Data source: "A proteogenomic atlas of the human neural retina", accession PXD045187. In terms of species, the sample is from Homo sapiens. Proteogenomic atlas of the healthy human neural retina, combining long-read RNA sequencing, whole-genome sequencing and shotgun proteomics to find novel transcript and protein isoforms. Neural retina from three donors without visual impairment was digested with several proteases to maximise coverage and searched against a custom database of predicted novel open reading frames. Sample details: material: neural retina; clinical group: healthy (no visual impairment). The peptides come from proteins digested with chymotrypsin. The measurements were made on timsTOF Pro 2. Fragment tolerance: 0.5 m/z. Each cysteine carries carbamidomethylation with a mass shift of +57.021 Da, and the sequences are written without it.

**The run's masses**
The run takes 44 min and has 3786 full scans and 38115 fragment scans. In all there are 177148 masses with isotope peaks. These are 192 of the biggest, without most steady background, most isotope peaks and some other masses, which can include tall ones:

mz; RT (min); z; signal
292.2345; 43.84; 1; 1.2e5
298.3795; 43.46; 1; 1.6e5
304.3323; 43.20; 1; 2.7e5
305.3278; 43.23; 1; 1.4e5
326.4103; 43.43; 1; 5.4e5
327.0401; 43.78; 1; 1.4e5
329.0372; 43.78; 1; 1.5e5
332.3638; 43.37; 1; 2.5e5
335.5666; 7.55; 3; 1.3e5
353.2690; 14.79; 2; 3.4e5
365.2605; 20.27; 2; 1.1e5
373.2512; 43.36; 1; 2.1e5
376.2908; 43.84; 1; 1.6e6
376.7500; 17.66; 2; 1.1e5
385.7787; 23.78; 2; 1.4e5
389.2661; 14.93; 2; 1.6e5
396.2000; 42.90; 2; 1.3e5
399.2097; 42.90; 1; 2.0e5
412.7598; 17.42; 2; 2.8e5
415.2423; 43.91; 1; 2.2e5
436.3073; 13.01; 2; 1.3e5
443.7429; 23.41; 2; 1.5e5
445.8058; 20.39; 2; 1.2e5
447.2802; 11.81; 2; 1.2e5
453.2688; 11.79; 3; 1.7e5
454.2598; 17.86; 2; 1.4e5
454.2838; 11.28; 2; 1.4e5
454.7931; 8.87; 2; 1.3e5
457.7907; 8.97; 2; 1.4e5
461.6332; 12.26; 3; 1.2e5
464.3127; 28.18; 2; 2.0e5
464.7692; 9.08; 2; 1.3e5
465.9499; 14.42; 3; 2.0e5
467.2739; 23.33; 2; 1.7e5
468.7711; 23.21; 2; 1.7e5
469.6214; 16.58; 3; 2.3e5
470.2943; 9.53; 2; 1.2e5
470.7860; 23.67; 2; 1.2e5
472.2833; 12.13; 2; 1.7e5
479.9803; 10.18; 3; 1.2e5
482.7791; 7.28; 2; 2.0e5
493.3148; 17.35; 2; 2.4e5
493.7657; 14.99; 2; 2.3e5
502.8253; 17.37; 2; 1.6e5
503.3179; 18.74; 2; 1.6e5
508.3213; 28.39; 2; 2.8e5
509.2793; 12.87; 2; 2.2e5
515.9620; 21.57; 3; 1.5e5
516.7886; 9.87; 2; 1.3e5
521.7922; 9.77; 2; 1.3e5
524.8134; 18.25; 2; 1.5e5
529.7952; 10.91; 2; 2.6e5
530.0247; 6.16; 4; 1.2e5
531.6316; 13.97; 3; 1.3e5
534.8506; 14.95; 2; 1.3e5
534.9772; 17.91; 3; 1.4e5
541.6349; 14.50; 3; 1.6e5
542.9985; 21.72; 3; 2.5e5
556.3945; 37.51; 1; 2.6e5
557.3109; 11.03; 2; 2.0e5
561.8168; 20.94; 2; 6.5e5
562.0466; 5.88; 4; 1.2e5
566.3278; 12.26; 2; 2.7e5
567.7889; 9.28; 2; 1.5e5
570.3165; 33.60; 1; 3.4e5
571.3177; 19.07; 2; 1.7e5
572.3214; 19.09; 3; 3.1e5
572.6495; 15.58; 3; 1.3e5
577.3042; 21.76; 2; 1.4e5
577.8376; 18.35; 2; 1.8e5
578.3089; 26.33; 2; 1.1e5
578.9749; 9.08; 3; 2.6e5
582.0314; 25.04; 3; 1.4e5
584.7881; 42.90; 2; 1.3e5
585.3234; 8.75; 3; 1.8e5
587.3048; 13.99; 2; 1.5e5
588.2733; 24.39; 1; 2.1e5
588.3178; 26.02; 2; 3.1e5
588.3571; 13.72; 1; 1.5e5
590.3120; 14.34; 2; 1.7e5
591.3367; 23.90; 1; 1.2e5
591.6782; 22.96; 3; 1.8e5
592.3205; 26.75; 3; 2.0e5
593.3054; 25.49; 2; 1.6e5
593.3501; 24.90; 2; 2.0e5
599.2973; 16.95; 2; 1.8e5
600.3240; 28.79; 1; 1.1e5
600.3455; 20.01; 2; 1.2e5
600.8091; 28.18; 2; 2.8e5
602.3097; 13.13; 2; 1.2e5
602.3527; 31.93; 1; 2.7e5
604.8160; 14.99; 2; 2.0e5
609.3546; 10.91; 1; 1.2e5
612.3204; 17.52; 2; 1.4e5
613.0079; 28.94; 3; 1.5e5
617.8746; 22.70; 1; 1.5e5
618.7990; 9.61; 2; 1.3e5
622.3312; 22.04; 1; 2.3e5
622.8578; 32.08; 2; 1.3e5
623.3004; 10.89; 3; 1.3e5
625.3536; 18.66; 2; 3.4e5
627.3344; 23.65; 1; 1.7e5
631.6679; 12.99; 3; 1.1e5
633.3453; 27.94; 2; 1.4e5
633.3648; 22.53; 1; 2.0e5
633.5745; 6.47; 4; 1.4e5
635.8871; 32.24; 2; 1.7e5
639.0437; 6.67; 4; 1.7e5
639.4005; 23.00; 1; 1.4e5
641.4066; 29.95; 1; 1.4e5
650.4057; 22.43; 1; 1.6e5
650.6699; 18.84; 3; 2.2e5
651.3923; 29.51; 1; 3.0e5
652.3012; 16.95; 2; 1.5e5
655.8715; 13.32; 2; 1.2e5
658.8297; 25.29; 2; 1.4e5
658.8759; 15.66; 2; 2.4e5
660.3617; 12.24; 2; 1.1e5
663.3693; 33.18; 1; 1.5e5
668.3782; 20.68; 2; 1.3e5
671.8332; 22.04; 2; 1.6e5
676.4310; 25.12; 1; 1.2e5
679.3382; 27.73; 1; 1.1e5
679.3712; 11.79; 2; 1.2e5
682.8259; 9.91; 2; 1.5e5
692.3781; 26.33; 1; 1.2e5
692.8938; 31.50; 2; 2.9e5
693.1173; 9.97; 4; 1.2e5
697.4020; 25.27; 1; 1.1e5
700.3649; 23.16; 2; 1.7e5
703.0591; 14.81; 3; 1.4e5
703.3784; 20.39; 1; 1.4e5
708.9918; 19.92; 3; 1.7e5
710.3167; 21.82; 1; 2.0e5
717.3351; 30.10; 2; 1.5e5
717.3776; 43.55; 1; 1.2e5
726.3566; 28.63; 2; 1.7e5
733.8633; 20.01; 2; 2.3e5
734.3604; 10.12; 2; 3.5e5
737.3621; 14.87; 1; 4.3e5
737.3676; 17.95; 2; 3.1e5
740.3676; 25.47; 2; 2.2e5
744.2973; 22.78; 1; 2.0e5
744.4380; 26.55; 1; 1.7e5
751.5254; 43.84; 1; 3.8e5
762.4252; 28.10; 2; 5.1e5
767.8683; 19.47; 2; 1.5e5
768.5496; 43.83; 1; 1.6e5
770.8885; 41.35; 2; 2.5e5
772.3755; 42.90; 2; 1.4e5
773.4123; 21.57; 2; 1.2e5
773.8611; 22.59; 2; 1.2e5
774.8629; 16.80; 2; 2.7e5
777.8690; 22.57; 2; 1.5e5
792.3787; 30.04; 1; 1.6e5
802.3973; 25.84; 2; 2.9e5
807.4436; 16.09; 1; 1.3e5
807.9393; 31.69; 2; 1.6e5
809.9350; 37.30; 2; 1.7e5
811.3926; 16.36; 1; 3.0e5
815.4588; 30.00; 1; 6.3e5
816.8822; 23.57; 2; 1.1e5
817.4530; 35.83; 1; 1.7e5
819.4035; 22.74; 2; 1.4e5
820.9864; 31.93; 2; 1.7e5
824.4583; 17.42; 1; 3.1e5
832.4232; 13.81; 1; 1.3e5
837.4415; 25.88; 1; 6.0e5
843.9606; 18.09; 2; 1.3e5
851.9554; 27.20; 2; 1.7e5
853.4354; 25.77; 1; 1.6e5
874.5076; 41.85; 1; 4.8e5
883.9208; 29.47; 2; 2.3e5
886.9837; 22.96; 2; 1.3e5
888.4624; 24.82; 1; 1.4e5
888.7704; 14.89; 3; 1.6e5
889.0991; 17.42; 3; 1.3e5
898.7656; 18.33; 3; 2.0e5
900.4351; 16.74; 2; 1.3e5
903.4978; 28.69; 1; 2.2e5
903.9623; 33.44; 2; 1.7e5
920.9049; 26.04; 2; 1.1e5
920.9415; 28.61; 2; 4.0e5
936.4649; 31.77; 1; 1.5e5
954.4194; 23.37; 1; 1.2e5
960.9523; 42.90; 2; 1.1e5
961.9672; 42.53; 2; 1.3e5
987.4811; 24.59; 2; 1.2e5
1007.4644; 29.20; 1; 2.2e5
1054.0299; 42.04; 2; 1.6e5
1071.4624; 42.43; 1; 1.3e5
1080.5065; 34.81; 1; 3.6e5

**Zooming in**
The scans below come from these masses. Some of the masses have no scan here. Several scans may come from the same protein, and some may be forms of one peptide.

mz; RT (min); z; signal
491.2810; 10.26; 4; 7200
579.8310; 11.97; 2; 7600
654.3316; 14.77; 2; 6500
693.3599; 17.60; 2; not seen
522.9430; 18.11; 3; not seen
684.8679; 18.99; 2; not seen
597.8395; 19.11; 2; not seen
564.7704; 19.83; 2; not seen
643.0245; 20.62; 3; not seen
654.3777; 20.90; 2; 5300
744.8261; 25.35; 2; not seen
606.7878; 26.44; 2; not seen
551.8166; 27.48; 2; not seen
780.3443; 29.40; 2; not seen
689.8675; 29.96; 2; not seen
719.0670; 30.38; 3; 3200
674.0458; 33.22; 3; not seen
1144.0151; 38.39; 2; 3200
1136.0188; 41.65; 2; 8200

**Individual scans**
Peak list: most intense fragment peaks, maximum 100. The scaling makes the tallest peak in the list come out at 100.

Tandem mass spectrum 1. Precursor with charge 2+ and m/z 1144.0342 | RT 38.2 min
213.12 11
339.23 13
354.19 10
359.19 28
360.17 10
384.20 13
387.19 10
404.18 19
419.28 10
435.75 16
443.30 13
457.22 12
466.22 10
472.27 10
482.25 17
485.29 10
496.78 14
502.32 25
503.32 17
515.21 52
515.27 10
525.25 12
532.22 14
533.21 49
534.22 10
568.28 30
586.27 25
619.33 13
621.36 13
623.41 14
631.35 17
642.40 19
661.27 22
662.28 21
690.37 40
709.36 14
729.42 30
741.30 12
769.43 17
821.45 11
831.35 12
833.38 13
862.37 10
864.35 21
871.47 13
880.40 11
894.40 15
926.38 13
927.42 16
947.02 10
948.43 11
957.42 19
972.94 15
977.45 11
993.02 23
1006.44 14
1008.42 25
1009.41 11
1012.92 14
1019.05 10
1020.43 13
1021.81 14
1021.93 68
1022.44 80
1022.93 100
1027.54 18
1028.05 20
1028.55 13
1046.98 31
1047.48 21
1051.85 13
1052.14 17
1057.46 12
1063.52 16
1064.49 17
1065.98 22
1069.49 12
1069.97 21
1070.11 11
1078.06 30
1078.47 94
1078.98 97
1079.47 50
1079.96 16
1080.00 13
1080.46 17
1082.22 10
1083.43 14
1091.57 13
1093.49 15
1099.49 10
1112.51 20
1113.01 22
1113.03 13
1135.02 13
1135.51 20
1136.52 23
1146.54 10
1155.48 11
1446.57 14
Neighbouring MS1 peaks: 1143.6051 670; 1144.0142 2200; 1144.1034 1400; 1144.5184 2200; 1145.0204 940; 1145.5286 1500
Peptide call: APIHAEAPEFMEM(ox)SVEQEIL
ID confidence: 0.60
Also possible: APIHAEAPEFM(ox)EMSVEQEIL, probability 0.40
The doubt is over which residue is modified.
Fragment assignments (top candidate):
mz,ion
502.32,y4
631.35,y5 +E
1093.49,y9
419.28,b4
619.33,b6 +AE
690.37,b7 +A
1063.52,b10 +PEF
1022.44,b18++
1078.98,b19++ +I
485.29,y4-NH3
472.27,b5-H2O
769.43,b8-H2O
1135.02,precursor-H2O++

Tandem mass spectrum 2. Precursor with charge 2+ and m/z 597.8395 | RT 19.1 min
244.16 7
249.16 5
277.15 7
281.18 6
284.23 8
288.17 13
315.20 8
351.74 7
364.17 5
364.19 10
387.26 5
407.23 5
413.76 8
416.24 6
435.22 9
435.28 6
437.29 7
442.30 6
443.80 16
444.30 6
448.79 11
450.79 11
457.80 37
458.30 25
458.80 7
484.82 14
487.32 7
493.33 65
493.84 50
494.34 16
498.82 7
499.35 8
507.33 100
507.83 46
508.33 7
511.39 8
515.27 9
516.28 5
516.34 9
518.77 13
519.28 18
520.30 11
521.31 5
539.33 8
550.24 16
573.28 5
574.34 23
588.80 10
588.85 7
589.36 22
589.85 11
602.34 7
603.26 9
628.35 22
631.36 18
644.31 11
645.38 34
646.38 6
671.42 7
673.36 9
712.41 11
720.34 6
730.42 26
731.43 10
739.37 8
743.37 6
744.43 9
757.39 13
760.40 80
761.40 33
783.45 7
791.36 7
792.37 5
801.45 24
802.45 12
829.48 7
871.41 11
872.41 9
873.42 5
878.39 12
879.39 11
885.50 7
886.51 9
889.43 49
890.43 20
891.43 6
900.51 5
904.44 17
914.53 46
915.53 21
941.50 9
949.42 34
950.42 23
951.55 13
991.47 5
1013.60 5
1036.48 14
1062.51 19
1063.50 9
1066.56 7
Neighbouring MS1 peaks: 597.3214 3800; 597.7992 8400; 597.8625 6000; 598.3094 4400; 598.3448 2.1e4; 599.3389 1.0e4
Peptide call: KDATSKVALVY
ID confidence: 0.99
Fragment assignments:
mz,ion
281.18,y2 +VY
1066.56,y10
244.16,b2 +KD
315.20,b3 +A
416.24,b4 +T
631.36,b6 +SK
730.42,b7 +V
801.45,b8 +A
914.53,b9 +L
457.80,b9++
1013.60,b10 +V
507.33,b10++
712.41,b7-H2O
783.45,b8-H2O
588.80,precursor-H2O++
731.43,b7 isotope
802.45,b8 isotope
915.53,b9 isotope

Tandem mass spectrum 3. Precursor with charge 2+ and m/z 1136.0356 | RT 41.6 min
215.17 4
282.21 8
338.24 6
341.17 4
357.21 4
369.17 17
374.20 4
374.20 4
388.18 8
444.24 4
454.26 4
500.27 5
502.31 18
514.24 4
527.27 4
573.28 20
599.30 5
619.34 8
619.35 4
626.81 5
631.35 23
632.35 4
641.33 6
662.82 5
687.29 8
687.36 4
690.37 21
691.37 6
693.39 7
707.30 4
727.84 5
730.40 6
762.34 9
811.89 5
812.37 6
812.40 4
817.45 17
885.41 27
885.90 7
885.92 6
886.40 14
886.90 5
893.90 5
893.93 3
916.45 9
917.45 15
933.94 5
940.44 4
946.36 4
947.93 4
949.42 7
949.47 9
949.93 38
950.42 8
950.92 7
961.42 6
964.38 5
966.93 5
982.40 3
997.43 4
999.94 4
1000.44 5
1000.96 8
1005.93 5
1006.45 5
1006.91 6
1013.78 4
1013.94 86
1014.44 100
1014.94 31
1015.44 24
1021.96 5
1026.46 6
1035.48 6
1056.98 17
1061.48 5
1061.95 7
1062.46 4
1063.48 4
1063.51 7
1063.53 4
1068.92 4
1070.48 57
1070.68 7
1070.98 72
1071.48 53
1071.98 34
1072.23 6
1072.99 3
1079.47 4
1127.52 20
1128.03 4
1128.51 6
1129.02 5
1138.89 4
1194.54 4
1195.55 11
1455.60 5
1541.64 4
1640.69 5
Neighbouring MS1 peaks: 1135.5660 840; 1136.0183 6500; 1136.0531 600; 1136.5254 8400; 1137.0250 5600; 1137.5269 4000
Peptide call: APIHAEAPEFMEMSVEQEIL
ID confidence: 0.99
Fragment assignments:
mz,ion
374.20,y3 +EIL
502.31,y4 +Q
631.35,y5 +E
730.40,y6 +V
817.45,y7 +S
282.21,b3 +API
619.34,b6 +HAE
690.37,b7 +A
916.45,b9 +PE
1063.51,b10 +F
1194.54,b11 +M
1541.64,b14 +EMS
1640.69,b15 +V
885.41,b16++ +E
949.47,b17++ +Q
1014.44,b18++ +E
1070.98,b19++ +I
762.34,b14-H2O++
632.35,y5 isotope
691.37,b7 isotope

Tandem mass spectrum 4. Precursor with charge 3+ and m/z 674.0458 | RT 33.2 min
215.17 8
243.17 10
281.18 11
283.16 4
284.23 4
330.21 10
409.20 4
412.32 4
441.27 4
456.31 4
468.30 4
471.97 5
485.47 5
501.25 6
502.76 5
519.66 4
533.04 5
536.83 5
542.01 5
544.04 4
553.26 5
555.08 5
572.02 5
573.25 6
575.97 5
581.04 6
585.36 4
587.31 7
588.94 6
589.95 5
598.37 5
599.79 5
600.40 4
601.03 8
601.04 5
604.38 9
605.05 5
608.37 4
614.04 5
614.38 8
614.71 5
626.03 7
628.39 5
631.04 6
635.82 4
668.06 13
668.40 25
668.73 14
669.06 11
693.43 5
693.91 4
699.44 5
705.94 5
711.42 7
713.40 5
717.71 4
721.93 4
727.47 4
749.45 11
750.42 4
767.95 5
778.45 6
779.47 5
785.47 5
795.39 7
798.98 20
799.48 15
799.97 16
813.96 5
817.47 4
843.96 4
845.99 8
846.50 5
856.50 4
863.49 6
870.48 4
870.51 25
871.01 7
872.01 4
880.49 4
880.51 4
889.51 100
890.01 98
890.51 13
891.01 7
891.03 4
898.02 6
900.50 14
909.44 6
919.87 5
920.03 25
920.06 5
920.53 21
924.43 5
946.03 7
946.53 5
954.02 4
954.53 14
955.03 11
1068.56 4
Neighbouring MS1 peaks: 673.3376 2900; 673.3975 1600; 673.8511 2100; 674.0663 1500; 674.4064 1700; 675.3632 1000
Relative to scan 2, this peptide measures about 825.45 Da heavier. Recurring here: scan 2's y2. Shifted by that mass, divided by the ion's charge: scan 2's b9++ to 870.51 (b17++ here), b10++ to 920.03 (b18++ here).
Peptide call: IESGVINLKDATSKVALVY
ID confidence: 0.99
Fragment assignments:
mz,ion
281.18,y2 +VY
880.51,y8
711.42,y13++
767.95,y14++ +I
817.47,y15++ +V
845.99,y16++ +G
889.51,y17++ +S
954.02,y18++ +E
243.17,b2 +IE
330.21,b3 +S
713.40,b7
870.51,b17++
920.03,b18++ +V
215.17,a2
668.40,precursor-H2O+++

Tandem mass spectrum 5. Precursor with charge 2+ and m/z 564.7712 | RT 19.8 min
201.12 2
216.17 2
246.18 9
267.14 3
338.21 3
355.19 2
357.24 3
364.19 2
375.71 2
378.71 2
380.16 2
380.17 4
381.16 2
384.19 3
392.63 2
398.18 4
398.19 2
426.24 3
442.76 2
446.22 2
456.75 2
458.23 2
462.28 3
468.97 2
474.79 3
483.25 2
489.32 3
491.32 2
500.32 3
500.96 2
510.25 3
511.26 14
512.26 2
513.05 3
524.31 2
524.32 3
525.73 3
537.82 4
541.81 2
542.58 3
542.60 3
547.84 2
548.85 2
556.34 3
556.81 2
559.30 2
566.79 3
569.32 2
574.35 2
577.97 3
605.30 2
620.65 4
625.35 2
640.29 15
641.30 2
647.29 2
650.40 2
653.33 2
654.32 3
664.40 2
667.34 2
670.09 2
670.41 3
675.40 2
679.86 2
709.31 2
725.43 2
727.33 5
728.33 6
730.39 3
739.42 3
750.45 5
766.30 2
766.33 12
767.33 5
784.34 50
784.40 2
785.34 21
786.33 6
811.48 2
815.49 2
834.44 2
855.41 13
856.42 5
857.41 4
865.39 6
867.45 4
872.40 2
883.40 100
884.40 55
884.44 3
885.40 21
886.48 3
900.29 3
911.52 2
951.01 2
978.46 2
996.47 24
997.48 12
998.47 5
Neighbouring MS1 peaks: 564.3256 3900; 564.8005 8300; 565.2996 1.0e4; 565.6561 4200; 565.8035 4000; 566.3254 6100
Peptide call: HEMIESGVIN
ID confidence: 0.99
Fragment assignments:
mz,ion
246.18,y2 +IN
489.32,y5 +SGV
267.14,b2 +HE
398.18,b3 +M
511.26,b4 +I
640.29,b5 +E
727.33,b6 +S
784.34,b7 +G
883.40,b8 +V
996.47,b9 +I
384.19,y4-H2O
380.17,b3-H2O
709.31,b6-H2O
766.33,b7-H2O
865.39,b8-H2O
978.46,b9-H2O
483.25,a4
855.41,a8
512.26,b4 isotope
641.30,b5 isotope
767.33,b7-H2O isotope
884.40,b8 isotope
997.48,b9 isotope

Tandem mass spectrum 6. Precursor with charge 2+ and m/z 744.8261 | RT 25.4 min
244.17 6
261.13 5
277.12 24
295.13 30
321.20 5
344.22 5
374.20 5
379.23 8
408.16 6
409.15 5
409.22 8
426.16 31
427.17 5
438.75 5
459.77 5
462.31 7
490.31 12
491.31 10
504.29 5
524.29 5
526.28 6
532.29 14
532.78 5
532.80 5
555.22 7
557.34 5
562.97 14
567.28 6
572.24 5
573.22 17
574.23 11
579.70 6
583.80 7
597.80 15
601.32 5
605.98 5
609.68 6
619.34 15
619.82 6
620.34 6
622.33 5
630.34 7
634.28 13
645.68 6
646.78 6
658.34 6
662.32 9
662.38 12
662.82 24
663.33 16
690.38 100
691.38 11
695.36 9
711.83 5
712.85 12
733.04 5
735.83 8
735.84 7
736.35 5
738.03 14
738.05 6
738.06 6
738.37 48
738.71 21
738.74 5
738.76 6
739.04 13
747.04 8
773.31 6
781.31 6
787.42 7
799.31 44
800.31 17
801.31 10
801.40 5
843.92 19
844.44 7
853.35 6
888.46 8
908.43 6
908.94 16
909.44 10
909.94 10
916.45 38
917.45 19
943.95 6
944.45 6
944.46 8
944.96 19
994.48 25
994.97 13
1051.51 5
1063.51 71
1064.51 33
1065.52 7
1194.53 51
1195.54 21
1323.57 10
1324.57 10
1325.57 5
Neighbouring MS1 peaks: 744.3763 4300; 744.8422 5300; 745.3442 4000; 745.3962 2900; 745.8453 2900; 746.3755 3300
Relative to scan 3, this peptide measures about 782.42 Da lighter. Shared peaks include that scan's b6, b7, b9, b10 and b11.
Peptide call: APIHAEAPEFMEM(ox)
ID confidence: 0.99
Fragment assignments:
mz,ion
295.13,y2 +EM(ox)
426.16,y3 +M
573.22,y4 +F
799.31,y6 +PE
490.31,b5
619.34,b6 +E
690.38,b7 +A
787.42,b8 +P
916.45,b9 +E
1063.51,b10 +F
532.29,b10++
1194.53,b11 +M
597.80,b11++
1323.57,b12 +E
277.12,y2-H2O
408.16,y3-H2O
555.22,y4-H2O
781.31,y6-H2O
601.32,b6-H2O
462.31,a5
888.46,a9
662.32,b12++ or a7
735.83,precursor-H2O++
427.17,y3 isotope
691.38,b7 isotope
800.31,y6 isotope
917.45,b9 isotope
1064.51,b10 isotope
1195.54,b11 isotope
1324.57,b12 isotope

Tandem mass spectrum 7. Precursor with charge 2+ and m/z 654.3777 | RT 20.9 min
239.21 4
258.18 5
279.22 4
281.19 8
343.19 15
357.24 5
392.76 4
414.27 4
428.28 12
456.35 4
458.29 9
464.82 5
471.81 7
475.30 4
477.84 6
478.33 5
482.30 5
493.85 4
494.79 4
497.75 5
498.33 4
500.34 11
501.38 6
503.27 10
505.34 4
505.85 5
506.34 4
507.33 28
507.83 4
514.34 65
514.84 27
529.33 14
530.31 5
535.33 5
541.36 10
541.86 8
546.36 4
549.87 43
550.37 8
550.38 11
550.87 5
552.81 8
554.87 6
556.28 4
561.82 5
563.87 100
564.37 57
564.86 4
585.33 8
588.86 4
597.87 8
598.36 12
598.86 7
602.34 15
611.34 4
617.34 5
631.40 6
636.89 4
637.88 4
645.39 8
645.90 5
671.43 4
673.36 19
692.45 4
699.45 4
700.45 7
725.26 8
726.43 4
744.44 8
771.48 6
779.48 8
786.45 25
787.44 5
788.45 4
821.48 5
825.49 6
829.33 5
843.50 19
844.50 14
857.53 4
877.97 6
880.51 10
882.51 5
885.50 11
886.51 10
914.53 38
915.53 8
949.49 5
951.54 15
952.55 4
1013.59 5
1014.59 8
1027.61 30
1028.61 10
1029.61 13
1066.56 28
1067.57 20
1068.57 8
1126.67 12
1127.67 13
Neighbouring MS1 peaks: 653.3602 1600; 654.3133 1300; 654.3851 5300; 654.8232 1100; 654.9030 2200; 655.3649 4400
Compared with scan 2, the neutral mass is about 113.08 Da heavier. Recurring here: scan 2's y2 and y10. Moved by the same mass: that scan's b2 to 357.24 (b3 here), b3 to 428.28 (b4 here), b4 to 529.33 (b5 here), b6 to 744.44 (b7 here), b7 to 843.50 (b8 here).
Peptide call: LKDATSKVALVY
ID confidence: 0.99
Fragment assignments:
mz,ion
281.19,y2 +VY
564.37,y5 +VAL
692.45,y6 +K
779.48,y7 +S
880.51,y8 +T
951.54,y9 +A
1066.56,y10 +D
357.24,b3 +LKD
428.28,b4 +A
529.33,b5 +T
744.44,b7 +SK
843.50,b8 +V
914.53,b9 +A
1027.61,b10 +L
514.34,b10++
1126.67,b11 +V
563.87,b11++
546.36,y5-H2O
598.36,b6-H2O
825.49,b8-H2O
530.31,b5 isotope
915.53,b9 isotope
952.55,y9 isotope
1028.61,b10 isotope
1067.57,y10 isotope

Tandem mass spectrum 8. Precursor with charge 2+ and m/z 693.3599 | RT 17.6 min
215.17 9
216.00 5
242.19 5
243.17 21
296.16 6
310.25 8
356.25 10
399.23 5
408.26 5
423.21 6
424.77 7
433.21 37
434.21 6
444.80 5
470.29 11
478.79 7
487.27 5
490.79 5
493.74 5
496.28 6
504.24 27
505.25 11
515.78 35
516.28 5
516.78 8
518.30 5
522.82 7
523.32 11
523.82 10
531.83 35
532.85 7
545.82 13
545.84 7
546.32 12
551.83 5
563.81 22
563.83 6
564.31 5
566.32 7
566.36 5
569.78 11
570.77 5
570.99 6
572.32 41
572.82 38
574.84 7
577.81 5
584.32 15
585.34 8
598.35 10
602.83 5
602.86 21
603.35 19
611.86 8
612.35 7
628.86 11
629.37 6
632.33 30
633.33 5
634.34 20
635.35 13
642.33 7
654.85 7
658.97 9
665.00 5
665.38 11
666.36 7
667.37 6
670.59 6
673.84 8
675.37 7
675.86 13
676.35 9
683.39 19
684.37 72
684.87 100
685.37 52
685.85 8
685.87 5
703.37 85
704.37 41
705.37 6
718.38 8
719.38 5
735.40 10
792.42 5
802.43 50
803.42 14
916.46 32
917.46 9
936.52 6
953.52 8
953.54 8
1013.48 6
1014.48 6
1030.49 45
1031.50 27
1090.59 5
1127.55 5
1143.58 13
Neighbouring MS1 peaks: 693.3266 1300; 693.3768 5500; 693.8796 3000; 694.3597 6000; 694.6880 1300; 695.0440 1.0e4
Peptide call: ELINNVAKAHGGY
ID confidence: 0.99
Fragment assignments:
mz,ion
296.16,y3 +GGY
433.21,y4 +H
504.24,y5 +A
632.33,y6 +K
703.37,y7 +A
802.43,y8 +V
916.46,y9 +N
1030.49,y10 +N
515.78,y10++
1143.58,y11 +I
572.32,y11++
628.86,y12++ +L
243.17,b2 +EL
356.25,b3 +I
470.29,b4 +N
584.32,b5 +N
683.39,b6 +V
953.52,b9 +AKA
1090.59,b10 +H
545.82,b10++
602.86,b12++ +GG
1013.48,y10-NH3
566.32,b5-H2O
665.38,b6-H2O
936.52,b9-NH3
215.17,a2
684.37,precursor-H2O++
434.21,y4 isotope
505.25,y5 isotope
633.33,y6 isotope
704.37,y7 isotope
803.42,y8 isotope
917.46,y9 isotope
1031.50,y10 isotope

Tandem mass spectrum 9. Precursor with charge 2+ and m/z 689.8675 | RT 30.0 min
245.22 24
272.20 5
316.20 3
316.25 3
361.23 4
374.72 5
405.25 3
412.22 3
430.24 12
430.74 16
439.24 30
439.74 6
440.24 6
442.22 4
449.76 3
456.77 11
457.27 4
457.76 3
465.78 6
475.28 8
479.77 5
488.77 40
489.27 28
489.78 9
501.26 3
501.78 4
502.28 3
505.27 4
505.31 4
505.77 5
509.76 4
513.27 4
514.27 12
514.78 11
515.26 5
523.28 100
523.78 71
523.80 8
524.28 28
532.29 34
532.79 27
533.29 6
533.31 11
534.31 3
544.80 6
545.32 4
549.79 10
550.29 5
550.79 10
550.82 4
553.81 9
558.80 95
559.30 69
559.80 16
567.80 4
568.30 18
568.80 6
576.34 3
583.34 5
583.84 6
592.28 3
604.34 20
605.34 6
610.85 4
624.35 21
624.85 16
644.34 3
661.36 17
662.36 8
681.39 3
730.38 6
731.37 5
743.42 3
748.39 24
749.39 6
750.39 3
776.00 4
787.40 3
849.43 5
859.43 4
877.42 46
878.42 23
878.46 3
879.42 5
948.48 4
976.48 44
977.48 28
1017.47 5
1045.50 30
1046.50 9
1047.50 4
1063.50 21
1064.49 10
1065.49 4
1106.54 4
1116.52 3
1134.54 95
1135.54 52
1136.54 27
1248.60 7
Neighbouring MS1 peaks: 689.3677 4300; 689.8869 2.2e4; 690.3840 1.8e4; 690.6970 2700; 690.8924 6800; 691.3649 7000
Peptide call: RFTQAGSEVSALL
ID confidence: 0.99
Fragment assignments:
mz,ion
245.22,y2 +LL
316.25,y3 +A
502.28,y5 +VS
405.25,b3 +RFT
533.31,b4 +Q
604.34,b5 +A
661.36,b6 +G
748.39,b7 +S
877.42,b8 +E
439.24,b8++
976.48,b9 +V
488.77,b9++
1063.50,b10 +S
532.29,b10++
1134.54,b11 +A
624.35,b12++ +L
644.34,b6-NH3
730.38,b7-H2O
859.43,b8-H2O
1045.50,b10-H2O
1116.52,b11-H2O
505.31,a4
576.34,a5
849.43,a8
948.48,a9
1106.54,a11
534.31,b4 isotope
605.34,b5 isotope
662.36,b6 isotope
749.39,b7 isotope
878.42,b8 isotope
977.48,b9 isotope
1064.49,b10 isotope
1135.54,b11 isotope

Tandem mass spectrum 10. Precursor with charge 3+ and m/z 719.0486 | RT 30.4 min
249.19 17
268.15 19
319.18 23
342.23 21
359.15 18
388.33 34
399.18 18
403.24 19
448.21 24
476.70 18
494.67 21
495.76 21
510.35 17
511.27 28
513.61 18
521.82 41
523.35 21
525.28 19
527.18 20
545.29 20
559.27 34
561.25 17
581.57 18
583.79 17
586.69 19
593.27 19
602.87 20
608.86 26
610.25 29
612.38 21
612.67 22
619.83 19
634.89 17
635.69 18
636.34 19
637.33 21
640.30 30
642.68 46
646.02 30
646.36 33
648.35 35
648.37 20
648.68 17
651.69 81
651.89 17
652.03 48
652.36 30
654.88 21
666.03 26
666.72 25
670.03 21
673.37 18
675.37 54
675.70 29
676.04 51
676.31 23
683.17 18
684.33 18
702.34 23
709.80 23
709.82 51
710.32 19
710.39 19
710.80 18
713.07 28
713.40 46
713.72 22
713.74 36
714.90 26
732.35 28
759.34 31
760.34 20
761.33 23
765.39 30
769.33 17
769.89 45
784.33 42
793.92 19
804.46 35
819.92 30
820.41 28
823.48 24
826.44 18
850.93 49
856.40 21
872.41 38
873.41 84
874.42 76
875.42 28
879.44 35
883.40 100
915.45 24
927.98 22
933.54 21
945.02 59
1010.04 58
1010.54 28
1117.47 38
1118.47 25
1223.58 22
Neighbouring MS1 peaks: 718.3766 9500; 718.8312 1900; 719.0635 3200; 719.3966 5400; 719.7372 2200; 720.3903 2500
Against scan 5, the neutral mass is about 1026.60 Da heavier. The peaks in common include scan 5's b4, b5, b7 and b8.
Peptide call: HEMIESGVINLKDATSKVAL
ID confidence: 0.99
Fragment assignments:
mz,ion
804.46,y8
523.35,y10++ +LK
879.44,y17++
945.02,y18++ +M
1010.04,y19++ +E
511.27,b4
640.30,b5 +E
784.33,b7 +SG
883.40,b8 +V
1223.58,b11 +INL
769.33,b14++ +KDA
819.92,b15++ +T
652.03,b18+++ +SKV
249.19,b2-H2O
612.38,b11++ or a5
713.40,precursor-H2O+++

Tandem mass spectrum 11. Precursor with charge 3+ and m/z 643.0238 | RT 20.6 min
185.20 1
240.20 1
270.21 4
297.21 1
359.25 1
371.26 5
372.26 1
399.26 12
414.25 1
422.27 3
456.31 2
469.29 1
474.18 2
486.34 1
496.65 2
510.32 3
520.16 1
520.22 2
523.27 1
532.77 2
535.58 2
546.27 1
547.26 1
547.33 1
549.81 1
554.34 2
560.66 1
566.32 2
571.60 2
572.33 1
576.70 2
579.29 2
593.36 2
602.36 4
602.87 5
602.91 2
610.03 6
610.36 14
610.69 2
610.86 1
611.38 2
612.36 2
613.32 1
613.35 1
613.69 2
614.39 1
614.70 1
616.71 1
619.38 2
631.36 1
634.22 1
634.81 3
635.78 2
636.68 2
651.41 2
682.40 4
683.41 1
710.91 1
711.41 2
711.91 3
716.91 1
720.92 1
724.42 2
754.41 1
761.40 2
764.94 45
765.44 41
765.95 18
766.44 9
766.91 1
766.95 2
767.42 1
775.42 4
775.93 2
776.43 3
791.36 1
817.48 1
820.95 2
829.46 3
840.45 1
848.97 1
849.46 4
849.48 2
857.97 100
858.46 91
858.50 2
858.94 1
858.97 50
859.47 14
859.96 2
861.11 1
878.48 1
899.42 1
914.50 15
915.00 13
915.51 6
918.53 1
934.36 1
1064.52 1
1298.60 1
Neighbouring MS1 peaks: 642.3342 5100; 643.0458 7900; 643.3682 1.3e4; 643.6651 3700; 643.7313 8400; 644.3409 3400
Peptide call: VIGEPIDERGPIKTKQF
ID confidence: 0.99
Fragment assignments:
mz,ion
422.27,y3 +KQF
602.36,y10++
764.94,y13++ +PID
510.32,y13+++
829.46,y14++ +E
857.97,y15++ +G
914.50,y16++ +I
610.36,y16+++
270.21,b3 +VIG
399.26,b4 +E
724.42,b7 +PID
371.26,a4

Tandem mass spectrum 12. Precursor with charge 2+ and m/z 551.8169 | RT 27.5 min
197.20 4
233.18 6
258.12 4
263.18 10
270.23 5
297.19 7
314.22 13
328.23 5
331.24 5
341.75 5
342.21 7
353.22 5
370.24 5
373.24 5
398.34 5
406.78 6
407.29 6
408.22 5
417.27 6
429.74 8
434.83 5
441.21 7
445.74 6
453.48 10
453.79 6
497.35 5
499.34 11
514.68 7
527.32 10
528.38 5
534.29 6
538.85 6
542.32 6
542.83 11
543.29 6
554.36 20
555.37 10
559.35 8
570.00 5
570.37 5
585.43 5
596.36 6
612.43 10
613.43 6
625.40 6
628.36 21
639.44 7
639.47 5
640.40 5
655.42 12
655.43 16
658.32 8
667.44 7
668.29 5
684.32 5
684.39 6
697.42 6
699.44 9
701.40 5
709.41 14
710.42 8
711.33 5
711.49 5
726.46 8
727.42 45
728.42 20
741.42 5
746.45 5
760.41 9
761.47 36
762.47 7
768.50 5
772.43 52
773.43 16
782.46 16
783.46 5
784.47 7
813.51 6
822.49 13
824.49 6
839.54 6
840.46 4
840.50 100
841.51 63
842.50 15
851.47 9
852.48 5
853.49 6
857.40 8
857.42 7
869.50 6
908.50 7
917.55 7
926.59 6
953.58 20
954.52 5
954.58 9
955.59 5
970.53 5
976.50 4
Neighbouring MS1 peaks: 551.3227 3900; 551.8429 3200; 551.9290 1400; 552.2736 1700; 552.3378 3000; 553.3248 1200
Peptide call: GGAGVGKTVLIM
ID confidence: 0.99
Fragment assignments:
mz,ion
263.18,y2 +IM
761.47,y7
917.55,y9 +GV
342.21,b5
527.32,b7 +GK
628.36,b8 +T
727.42,b9 +V
840.50,b10 +L
953.58,b11 +I
559.35,y5-NH3
709.41,b9-H2O
822.49,b10-H2O
314.22,a5
499.34,a7
699.44,a9
542.83,precursor-H2O++
728.42,b9 isotope
762.47,y7 isotope
841.51,b10 isotope
954.52,b11 isotope

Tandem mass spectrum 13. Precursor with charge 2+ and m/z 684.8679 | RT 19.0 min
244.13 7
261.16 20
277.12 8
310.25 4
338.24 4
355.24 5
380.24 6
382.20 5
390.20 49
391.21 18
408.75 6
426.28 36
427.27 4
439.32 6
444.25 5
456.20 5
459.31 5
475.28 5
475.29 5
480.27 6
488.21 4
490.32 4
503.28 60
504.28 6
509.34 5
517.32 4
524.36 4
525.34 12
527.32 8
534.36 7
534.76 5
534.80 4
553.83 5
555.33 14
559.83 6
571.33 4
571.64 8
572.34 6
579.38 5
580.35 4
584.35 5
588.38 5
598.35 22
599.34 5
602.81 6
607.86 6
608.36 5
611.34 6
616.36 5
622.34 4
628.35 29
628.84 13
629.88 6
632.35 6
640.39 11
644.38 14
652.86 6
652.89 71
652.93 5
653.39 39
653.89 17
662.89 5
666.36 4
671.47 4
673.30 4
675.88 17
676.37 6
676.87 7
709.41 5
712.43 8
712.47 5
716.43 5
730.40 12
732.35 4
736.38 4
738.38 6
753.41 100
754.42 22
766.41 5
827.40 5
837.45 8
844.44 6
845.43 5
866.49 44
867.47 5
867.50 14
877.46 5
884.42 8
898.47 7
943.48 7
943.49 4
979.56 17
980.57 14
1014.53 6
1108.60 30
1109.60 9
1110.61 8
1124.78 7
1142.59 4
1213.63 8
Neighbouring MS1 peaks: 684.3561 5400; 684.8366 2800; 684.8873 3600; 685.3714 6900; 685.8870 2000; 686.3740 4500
Peptide call: IM(ox)ELINNVAKAH
ID confidence: 0.99
Fragment assignments:
mz,ion
355.24,y3 +KAH
426.28,y4 +A
525.34,y5 +V
753.41,y7 +NN
866.49,y8 +I
979.56,y9 +L
1108.60,y10 +E
628.35,y11++ +M(ox)
261.16,b2 +IM(ox)
390.20,b3 +E
503.28,b4 +L
616.36,b5 +I
730.40,b6 +N
844.44,b7 +N
943.48,b8 +V
1014.53,b9 +A
1142.59,b10 +K
1213.63,b11 +A
338.24,y3-NH3
622.34,y6-NH3
736.38,y7-NH3
598.35,b5-H2O
712.43,b6-H2O
827.40,b7-NH3
475.29,a4
588.38,a5
675.88,precursor-H2O++
391.21,b3 isotope
427.27,y4 isotope
504.28,b4 isotope
599.34,b5-H2O isotope
754.42,y7 isotope
867.47,y8 isotope
1109.60,y10 isotope

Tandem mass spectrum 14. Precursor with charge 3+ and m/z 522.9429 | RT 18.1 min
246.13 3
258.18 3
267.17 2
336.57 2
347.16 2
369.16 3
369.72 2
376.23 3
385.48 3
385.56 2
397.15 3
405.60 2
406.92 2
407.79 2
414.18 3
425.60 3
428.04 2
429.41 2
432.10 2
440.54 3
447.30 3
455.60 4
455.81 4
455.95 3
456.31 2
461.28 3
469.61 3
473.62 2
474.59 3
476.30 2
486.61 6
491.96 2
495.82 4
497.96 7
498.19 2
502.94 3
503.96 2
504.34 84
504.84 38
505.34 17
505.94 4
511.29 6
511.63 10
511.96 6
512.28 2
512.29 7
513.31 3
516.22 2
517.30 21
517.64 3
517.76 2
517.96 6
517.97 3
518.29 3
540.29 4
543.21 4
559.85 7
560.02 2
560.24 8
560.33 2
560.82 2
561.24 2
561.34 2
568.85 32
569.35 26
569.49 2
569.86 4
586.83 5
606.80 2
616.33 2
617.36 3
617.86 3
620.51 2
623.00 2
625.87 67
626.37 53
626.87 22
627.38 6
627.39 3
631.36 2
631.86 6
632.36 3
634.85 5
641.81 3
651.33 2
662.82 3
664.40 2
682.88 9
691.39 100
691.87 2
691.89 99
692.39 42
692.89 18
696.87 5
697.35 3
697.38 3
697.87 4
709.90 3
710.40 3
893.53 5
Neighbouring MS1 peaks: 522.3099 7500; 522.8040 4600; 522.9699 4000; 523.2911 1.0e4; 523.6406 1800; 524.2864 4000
Peptide call: GQMNEPPGARARVAL
ID confidence: 0.99
Fragment assignments:
mz,ion
504.34,y10++
568.85,y11++ +E
625.87,y12++ +N
691.39,y13++ +M
560.24,b5
517.30,precursor-H2O+++

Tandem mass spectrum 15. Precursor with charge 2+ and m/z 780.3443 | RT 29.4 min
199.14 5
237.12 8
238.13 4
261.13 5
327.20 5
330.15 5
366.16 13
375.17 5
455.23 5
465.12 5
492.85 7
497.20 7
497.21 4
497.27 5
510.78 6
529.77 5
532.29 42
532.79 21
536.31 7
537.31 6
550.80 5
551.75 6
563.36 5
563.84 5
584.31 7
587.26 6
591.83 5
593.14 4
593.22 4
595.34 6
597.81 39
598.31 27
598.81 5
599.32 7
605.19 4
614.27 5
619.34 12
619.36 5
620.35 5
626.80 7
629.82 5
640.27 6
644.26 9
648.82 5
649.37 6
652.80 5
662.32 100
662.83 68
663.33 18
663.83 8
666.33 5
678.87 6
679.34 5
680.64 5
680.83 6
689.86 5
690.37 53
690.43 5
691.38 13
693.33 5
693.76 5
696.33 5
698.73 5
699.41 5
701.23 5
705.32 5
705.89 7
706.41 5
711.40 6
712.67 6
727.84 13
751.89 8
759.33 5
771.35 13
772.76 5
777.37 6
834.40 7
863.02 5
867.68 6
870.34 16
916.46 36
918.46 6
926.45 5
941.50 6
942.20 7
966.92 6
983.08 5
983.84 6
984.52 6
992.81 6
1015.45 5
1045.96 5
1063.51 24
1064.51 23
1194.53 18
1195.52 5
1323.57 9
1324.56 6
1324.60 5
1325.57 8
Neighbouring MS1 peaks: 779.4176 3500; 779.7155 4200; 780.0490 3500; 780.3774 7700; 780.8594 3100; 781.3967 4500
Relative to scan 3, the neutral mass is about 711.38 Da lighter. Recurring here: scan 3's b6, b7, b9, b10 and b11.
Peptide call: APIHAEAPEFMEMS
ID confidence: 0.99
Fragment assignments:
mz,ion
237.12,y2 +MS
366.16,y3 +E
497.20,y4 +M
644.26,y5 +F
870.34,y7 +PE
619.34,b6
690.37,b7 +A
916.46,b9 +PE
1063.51,b10 +F
532.29,b10++
1194.53,b11 +M
597.81,b11++
1323.57,b12 +E
727.84,b13++ +M
662.32,b12++ or a7
771.35,precursor-H2O++
1195.52,b11 isotope
1324.56,b12 isotope

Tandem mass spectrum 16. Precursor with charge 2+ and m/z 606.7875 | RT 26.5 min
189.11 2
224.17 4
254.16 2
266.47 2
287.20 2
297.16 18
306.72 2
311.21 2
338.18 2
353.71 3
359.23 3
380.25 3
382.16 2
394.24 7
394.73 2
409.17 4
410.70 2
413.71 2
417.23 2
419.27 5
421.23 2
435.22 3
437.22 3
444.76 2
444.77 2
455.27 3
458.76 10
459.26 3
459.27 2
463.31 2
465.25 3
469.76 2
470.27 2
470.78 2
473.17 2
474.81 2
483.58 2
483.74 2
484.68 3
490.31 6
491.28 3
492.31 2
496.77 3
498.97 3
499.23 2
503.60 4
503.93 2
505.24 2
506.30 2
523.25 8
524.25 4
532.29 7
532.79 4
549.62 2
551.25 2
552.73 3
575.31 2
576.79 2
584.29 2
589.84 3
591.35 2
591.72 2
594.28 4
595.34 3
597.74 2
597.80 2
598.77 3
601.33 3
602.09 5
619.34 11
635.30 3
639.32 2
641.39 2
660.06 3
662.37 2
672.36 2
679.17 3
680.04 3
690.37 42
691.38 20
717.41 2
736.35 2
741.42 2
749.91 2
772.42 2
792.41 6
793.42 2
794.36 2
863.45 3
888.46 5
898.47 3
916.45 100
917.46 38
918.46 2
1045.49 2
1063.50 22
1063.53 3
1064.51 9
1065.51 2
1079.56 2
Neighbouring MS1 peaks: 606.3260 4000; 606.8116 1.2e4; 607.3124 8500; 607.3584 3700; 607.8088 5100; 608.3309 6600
Compared with scan 15, the neutral mass is about 347.11 Da lighter. Shared peaks include scan 15's b6, b7, b9 and b10. Moved by the same mass: scan 15's y5 to 297.16 (y2 here), y7 to 523.25 (y4 here).
Peptide call: APIHAEAPEFM
ID confidence: 0.99
Fragment assignments:
mz,ion
297.16,y2 +FM
523.25,y4 +PE
594.28,y5 +A
794.36,y7 +AE
419.27,b4
490.31,b5 +A
619.34,b6 +E
690.37,b7 +A
916.45,b9 +PE
458.76,b9++
1063.50,b10 +F
505.24,y4-H2O
601.33,b6-H2O
672.36,b7-H2O
898.47,b9-H2O
1045.49,b10-H2O
254.16,a3
691.38,b7 isotope
917.46,b9 isotope

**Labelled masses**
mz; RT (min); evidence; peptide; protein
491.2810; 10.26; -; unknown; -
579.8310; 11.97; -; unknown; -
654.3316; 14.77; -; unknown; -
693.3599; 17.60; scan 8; ELINNVAKAHGGY; ATP5F1B
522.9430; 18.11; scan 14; GQMNEPPGARARVAL; ATP5F1B
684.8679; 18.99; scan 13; IM(ox)ELINNVAKAH; ATP5F1B
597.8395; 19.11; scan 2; KDATSKVALVY; ATP5F1B
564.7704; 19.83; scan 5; HEMIESGVIN; ATP5F1B
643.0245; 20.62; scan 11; VIGEPIDERGPIKTKQF; ATP5F1B
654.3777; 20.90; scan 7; LKDATSKVALVY; ATP5F1B
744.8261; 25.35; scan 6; APIHAEAPEFMEM(ox); ATP5F1B
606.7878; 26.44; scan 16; APIHAEAPEFM; ATP5F1B
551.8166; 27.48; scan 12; GGAGVGKTVLIM; ATP5F1B
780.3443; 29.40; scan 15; APIHAEAPEFMEMS; ATP5F1B
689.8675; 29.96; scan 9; RFTQAGSEVSALL; ATP5F1B
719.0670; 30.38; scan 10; HEMIESGVINLKDATSKVAL; ATP5F1B
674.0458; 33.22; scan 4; IESGVINLKDATSKVALVY; ATP5F1B
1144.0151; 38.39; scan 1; APIHAEAPEFMEM(ox)SVEQEIL (site uncertain); ATP5F1B
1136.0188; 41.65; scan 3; APIHAEAPEFMEMSVEQEIL; ATP5F1B

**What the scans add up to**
- Scans 1, 2, 3, 4, 5, 6, 7, 8, 9, 10, 11, 12, 13, 14, 15 and 16: 15 peptides of ATP synthase F(1) complex subunit beta, mitochondrial (ATP5F1B, P06576). These scans cover residues 147-183, 206-230, 248-284 and 310-322 of its 529 residues.